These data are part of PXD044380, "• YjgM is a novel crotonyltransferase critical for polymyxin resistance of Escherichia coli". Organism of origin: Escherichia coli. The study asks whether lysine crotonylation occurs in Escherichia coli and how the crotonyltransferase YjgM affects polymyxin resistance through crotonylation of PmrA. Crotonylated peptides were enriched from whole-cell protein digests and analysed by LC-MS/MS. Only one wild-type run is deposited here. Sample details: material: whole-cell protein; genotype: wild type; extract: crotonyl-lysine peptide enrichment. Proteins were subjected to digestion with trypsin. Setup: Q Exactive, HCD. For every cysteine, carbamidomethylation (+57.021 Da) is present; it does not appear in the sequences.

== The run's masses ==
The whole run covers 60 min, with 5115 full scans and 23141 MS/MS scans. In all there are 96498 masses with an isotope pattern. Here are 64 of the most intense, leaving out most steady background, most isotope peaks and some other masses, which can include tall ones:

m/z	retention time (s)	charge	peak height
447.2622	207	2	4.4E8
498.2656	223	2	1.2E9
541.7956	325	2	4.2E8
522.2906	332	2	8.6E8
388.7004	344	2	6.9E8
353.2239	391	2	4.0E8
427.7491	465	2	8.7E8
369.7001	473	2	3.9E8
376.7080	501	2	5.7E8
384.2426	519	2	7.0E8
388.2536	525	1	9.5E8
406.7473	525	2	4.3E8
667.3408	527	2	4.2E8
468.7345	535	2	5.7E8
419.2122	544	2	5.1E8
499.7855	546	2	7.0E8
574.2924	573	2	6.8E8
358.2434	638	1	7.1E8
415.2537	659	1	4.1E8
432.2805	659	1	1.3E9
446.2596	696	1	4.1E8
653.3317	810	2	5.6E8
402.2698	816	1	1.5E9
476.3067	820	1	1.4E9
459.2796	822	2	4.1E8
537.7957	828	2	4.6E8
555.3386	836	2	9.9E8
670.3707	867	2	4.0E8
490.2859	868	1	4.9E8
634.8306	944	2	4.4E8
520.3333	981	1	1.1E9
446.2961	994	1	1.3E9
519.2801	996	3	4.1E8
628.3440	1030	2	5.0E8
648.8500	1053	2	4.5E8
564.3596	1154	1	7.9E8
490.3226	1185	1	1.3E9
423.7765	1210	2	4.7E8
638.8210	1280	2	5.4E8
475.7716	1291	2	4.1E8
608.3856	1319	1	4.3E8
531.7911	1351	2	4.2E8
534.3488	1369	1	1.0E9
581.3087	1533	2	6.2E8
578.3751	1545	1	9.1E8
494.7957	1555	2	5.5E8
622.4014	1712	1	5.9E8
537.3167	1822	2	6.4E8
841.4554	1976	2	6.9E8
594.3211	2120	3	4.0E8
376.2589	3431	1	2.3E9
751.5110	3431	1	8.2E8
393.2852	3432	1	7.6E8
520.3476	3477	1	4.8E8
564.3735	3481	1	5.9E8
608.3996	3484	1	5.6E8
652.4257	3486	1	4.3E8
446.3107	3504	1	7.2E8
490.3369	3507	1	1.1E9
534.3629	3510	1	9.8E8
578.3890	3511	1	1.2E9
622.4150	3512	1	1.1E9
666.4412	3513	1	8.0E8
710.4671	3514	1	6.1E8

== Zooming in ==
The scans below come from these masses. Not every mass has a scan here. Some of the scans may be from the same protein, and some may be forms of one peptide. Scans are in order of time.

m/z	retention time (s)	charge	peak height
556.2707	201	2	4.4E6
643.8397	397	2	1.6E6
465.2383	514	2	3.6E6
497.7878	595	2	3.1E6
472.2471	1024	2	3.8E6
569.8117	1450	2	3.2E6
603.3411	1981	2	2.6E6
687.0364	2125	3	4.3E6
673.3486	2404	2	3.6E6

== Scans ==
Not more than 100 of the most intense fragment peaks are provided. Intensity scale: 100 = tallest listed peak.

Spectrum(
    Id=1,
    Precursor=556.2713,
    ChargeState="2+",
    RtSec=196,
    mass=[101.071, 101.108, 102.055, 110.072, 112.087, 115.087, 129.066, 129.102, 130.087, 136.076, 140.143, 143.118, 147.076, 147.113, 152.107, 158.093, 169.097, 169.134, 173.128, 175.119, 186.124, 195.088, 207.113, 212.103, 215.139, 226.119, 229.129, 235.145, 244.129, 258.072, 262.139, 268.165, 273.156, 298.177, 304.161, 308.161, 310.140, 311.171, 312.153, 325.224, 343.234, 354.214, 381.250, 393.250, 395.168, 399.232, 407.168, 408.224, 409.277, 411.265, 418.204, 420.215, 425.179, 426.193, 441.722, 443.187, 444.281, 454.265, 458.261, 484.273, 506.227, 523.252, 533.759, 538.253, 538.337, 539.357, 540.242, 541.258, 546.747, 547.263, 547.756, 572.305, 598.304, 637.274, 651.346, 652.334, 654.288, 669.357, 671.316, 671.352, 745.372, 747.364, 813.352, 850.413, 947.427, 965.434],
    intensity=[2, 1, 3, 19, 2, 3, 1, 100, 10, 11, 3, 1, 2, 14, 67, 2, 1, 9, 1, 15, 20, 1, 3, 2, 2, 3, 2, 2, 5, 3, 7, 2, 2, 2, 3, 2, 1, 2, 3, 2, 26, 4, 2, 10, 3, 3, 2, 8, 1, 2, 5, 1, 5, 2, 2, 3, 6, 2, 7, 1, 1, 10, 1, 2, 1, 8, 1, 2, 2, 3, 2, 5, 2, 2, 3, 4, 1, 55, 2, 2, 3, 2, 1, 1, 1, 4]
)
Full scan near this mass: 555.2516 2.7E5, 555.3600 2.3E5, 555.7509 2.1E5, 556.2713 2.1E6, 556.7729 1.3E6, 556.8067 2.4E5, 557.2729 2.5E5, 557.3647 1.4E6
Potential peptides:
1. TQETGHK(cr)DK (about even)
Annotation:
| m/z | ion |
|---|---|
| 101.071 | imm Q |
| 101.108 | imm K |
| 102.055 | imm E |
| 110.072 | imm H |
| 129.102 | y1-H2O |
| 130.087 | y1-NH3 |
| 147.113 | y1 |
| 212.103 | b2-H2O |
| 244.129 | y2-H2O |
| 262.139 | y2 |
| 441.722 | y7^2 |
| 458.261 | y3 |
| 547.263 | p-H2O^2 |
| 547.756 | p-NH3^2 |
| 652.334 | y5 |
| 654.288 | b6 |
| 850.413 | b7 |
| 947.427 | b8-H2O |
| 965.434 | b8 |

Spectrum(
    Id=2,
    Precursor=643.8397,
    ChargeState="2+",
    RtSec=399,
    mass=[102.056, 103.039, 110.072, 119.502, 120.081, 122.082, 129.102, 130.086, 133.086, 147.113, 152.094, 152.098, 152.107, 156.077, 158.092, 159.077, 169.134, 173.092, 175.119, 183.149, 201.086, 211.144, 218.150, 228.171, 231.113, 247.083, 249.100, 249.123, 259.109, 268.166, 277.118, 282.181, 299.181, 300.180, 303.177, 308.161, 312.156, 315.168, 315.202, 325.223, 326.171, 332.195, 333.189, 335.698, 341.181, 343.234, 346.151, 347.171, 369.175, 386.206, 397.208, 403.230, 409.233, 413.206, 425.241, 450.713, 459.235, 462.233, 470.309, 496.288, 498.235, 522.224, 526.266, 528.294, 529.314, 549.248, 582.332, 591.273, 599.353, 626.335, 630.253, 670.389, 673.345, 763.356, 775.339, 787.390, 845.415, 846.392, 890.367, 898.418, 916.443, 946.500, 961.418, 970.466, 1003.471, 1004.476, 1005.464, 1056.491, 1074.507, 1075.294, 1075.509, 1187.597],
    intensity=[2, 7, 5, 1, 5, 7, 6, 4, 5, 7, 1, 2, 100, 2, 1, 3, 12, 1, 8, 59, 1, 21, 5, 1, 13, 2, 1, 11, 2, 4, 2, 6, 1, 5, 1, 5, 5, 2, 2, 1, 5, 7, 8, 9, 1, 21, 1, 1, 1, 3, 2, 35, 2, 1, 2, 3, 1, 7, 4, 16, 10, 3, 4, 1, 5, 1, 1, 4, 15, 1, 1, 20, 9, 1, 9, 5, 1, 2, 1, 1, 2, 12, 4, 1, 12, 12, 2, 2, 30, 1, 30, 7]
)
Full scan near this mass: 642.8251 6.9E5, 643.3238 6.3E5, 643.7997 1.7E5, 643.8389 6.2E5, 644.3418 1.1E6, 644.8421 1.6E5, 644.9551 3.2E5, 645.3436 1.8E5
Potential peptides: no reliable match

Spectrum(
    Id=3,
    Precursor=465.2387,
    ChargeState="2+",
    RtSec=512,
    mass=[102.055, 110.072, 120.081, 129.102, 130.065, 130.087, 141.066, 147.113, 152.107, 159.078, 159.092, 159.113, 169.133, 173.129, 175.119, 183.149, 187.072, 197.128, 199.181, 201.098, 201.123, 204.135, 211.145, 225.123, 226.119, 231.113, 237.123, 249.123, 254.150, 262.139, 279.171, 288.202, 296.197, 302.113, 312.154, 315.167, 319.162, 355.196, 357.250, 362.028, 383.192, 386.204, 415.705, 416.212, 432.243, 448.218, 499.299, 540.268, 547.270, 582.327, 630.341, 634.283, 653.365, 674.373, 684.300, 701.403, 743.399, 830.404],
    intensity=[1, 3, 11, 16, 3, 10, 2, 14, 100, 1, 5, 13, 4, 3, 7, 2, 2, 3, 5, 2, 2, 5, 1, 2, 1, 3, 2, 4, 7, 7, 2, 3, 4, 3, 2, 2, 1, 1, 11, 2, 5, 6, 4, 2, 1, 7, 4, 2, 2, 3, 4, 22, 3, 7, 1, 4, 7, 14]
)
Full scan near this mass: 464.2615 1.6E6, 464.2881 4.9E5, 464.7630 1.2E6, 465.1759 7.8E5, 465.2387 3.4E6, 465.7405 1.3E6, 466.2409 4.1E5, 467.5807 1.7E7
Potential peptides:
1. VK(cr)GEWDK (almost certain)
Annotation:
| m/z | ion |
|---|---|
| 102.055 | imm E |
| 129.102 | y1-H2O |
| 130.087 | y1-NH3 |
| 147.113 | y1 |
| 159.092 | imm W |
| 262.139 | y2 |
| 279.171 | b2-NH3 |
| 296.197 | b2 |
| 383.192 | int K(cr)GE |
| 415.705 | y6^2 |
| 448.218 | y3 |
| 634.283 | y5 |
| 830.404 | y6 |

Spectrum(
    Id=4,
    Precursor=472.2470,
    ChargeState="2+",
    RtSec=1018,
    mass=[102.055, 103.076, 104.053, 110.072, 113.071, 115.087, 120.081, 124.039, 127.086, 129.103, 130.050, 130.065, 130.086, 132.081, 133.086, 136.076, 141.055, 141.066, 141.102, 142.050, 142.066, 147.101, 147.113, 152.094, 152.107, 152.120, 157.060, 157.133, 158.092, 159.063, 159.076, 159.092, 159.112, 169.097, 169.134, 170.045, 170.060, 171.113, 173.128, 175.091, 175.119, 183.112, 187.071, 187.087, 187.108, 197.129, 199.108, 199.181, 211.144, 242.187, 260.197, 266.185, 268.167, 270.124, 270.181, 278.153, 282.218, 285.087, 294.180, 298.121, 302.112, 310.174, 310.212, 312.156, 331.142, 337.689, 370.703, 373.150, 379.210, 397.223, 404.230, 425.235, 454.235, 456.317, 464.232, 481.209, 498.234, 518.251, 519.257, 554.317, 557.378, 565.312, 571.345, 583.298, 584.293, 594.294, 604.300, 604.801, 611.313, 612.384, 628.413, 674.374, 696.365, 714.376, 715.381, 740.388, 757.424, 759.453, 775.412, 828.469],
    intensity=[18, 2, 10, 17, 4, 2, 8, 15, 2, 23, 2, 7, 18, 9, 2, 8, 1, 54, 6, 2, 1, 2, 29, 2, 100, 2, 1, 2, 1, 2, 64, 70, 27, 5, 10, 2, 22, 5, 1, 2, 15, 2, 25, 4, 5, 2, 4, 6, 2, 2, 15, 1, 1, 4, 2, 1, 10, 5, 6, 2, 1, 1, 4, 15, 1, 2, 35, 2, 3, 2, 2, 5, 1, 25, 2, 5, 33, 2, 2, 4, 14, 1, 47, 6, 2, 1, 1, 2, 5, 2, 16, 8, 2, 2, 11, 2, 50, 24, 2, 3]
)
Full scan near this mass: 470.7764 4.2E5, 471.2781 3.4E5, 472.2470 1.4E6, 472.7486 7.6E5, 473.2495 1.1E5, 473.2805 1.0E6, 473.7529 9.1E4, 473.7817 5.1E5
Potential peptides:
1. GEWDK(cr)IK (almost certain)
Annotation:
| m/z | ion |
|---|---|
| 102.055 | imm E |
| 129.103 | y1-H2O |
| 130.086 | y1-NH3 |
| 147.113 | y1 |
| 159.076 | a2 |
| 159.092 | imm W |
| 187.071 | b2 |
| 242.187 | y2-H2O |
| 260.197 | y2 |
| 370.703 | y5-NH3^2 |
| 373.150 | b3 |
| 456.317 | y3 |
| 498.234 | int WDK(cr) |
| 554.317 | y4-NH3 |
| 571.345 | y4 |
| 757.424 | y5 |

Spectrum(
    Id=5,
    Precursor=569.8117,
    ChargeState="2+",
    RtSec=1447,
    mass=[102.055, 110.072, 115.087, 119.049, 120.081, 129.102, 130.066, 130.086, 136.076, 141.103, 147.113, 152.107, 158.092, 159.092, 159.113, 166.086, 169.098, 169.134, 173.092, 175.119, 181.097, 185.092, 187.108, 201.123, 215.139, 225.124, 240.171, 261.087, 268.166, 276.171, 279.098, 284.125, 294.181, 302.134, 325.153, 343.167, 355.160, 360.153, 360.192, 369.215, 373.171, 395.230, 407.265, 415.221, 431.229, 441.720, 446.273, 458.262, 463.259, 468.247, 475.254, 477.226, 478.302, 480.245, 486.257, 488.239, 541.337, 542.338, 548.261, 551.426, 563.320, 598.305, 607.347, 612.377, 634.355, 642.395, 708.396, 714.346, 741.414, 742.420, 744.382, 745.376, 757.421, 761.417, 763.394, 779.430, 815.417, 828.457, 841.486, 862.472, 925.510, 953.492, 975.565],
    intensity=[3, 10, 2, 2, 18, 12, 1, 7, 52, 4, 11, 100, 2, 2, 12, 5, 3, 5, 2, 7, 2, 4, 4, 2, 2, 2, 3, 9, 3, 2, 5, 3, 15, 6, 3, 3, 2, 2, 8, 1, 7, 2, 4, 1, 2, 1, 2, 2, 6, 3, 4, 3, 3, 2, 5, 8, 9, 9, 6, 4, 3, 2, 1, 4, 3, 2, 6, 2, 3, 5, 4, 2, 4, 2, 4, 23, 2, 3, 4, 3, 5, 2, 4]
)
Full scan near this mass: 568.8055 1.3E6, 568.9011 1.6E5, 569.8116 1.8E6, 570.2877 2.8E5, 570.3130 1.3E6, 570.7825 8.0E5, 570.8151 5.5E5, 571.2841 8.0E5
Potential peptides:
1. YK(cr)ATEALFK (almost certain)
Annotation:
| m/z | ion |
|---|---|
| 102.055 | imm E |
| 120.081 | imm F |
| 129.102 | y1-H2O |
| 130.086 | y1-NH3 |
| 136.076 | imm Y |
| 147.113 | y1 |
| 276.171 | y2-H2O |
| 284.125 | int ATE-H2O |
| 294.181 | y2 |
| 302.134 | int ATE |
| 343.167 | b2-NH3 |
| 360.192 | b2 |
| 369.215 | int K(cr)AT |
| 373.171 | int ATEA |
| 407.265 | y3 |
| 415.221 | int TEAL |
| 431.229 | b3 |
| 478.302 | y4 |
| 607.347 | y5 |
| 708.396 | y6 |
| 714.346 | b6-H2O |
| 761.417 | y7-H2O |
| 779.430 | y7 |

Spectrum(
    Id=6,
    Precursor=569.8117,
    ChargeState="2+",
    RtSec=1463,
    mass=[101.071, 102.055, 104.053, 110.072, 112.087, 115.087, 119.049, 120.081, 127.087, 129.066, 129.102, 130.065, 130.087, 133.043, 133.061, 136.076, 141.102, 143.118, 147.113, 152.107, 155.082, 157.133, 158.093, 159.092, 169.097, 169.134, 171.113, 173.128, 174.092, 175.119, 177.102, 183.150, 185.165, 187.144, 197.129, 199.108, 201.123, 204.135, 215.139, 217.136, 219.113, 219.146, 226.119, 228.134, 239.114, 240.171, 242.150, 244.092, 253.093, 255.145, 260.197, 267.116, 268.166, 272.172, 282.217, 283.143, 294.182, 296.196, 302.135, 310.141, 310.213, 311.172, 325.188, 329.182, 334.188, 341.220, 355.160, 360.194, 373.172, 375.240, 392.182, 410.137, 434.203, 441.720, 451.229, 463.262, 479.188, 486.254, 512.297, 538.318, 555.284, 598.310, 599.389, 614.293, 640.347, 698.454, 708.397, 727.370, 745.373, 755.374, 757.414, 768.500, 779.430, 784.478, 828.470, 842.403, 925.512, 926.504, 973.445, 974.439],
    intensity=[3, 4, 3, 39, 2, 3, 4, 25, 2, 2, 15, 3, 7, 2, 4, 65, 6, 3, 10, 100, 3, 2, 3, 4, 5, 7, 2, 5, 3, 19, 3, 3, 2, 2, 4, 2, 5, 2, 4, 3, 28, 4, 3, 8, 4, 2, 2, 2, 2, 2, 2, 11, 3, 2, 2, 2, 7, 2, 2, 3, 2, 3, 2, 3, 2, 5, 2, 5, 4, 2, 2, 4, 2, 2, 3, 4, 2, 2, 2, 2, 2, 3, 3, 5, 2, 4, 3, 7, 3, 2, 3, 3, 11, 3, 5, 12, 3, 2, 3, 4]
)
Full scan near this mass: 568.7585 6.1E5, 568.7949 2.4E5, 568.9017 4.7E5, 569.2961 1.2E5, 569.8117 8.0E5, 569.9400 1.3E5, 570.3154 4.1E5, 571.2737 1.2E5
Same precursor as scan 5 and at about the same time. The peaks in common include that scan's b2, y1, y2, y6 and y7.
Potential peptides:
1. YK(cr)ATEALFK (almost certain)
Annotation:
| m/z | ion |
|---|---|
| 102.055 | imm E |
| 120.081 | imm F |
| 129.102 | y1-H2O |
| 130.087 | y1-NH3 |
| 136.076 | imm Y |
| 147.113 | y1 |
| 294.182 | y2 |
| 302.135 | int ATE |
| 360.194 | b2 |
| 373.172 | int ATEA |
| 708.397 | y6 |
| 779.430 | y7 |

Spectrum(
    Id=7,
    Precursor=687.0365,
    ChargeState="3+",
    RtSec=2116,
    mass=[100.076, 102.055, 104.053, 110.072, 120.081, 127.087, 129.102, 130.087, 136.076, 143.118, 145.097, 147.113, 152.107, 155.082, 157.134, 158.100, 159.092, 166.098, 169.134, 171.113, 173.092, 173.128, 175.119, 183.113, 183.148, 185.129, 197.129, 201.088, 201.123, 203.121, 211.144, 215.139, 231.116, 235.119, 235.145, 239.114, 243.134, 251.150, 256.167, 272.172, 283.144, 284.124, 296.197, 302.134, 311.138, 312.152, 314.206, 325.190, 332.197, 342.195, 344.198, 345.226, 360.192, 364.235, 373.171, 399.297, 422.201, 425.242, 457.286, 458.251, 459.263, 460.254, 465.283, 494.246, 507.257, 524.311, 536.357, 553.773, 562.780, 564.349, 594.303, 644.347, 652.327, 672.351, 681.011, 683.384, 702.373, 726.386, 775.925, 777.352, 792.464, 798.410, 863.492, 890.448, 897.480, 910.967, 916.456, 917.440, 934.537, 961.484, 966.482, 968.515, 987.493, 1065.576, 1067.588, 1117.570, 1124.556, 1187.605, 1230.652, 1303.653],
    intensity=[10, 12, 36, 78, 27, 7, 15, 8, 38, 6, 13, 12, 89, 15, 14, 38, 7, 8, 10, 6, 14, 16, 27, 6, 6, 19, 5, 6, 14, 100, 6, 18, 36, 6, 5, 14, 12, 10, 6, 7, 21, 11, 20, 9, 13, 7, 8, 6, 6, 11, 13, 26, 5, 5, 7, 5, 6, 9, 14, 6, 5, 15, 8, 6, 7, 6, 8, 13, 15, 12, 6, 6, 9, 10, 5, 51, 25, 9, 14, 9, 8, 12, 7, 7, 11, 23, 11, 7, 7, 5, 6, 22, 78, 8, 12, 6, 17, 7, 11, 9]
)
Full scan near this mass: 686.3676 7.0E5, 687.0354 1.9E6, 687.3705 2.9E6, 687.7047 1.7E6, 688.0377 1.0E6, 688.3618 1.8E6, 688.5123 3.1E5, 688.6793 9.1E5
Potential peptides:
1. ATEALFK(cr)YVAVDPEGKPR (almost certain)
Annotation:
| m/z | ion |
|---|---|
| 102.055 | imm E |
| 120.081 | imm F |
| 136.076 | imm Y |
| 145.097 | a2 |
| 155.082 | b2-H2O |
| 173.092 | b2 |
| 175.119 | y1 |
| 272.172 | y2 |
| 284.124 | b3-H2O |
| 302.134 | b3 |
| 332.197 | int ALF |
| 342.195 | y6^2 |
| 373.171 | b4 |
| 457.286 | y4 |
| 459.263 | int K(cr)YV |
| 507.257 | int FK(cr)Y |
| 683.384 | y6 |
| 798.410 | y7 |
| 897.480 | y8 |
| 968.515 | y9 |
| 1067.588 | y10 |
| 1230.652 | y11 |

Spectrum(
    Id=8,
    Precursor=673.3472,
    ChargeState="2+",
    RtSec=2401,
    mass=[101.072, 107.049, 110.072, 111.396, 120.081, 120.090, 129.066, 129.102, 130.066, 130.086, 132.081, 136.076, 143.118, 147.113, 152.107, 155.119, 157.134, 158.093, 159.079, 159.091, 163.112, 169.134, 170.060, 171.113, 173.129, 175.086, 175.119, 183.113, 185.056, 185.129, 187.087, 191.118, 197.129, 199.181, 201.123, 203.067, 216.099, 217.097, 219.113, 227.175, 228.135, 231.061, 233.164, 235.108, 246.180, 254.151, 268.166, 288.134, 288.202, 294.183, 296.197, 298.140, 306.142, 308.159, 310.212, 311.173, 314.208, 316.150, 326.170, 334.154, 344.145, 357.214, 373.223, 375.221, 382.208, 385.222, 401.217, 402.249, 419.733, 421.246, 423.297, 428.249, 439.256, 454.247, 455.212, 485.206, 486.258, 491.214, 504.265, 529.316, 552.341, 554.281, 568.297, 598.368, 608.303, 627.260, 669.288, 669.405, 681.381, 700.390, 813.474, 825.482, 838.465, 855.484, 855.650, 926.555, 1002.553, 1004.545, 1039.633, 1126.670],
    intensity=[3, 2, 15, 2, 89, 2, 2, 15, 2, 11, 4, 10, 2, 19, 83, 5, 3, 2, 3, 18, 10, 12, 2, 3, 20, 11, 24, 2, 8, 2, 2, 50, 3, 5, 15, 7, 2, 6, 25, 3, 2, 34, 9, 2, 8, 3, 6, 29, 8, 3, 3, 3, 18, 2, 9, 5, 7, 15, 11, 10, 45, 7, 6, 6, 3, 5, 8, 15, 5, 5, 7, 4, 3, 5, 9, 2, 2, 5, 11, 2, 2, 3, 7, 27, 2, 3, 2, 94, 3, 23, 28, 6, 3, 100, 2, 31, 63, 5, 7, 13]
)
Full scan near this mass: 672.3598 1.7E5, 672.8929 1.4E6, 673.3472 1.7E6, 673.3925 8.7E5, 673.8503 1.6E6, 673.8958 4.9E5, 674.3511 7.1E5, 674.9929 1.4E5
Potential peptides:
1. DDIFWAK(cr)NIR (almost certain)
Annotation:
| m/z | ion |
|---|---|
| 120.081 | imm F |
| 158.093 | y1-NH3 |
| 159.091 | imm W |
| 175.119 | y1 |
| 203.067 | a2 |
| 228.135 | int NI |
| 231.061 | b2 |
| 268.166 | int AK(cr) |
| 288.202 | y2 |
| 311.173 | int K(cr)N |
| 316.150 | a3 |
| 334.154 | int FW |
| 344.145 | b3 |
| 382.208 | int AK(cr)N |
| 385.222 | y3-NH3 |
| 402.249 | y3 |
| 419.733 | y6-NH3^2 |
| 428.249 | y6^2 |
| 454.247 | int WAK(cr) |
| 491.214 | b4 |
| 598.368 | y4 |
| 669.405 | y5 |
| 838.465 | y6-NH3 |
| 855.484 | y6 |
| 1002.553 | y7 |

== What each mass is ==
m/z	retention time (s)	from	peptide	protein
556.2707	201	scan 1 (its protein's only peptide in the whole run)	TQETGHK(cr)DK (uncertain)	Uncharacterized protein (A0AAN1ALQ6), if the peptide is right (rests on one peptide)
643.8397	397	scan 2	unlabelled	-
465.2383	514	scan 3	VK(cr)GEWDK	hdeA
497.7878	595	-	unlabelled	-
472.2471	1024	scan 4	GEWDK(cr)IK	hdeA
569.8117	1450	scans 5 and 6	YK(cr)ATEALFK	yciA
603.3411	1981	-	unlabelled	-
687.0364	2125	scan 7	ATEALFK(cr)YVAVDPEGKPR	yciA
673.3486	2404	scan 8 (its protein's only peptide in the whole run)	DDIFWAK(cr)NIR	fdoI (rests on one peptide)

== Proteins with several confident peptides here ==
- Scans 3 and 4: 2 peptides of Acid stress chaperone HdeA (hdeA, P0AET0). These scans cover residues 99-107 of its 110 residues.
- Scans 5, 6 and 7: 2 peptides of Acyl-CoA thioester hydrolase YciA (yciA, P0A8Z0). These scans cover residues 108-127 of its 132 residues.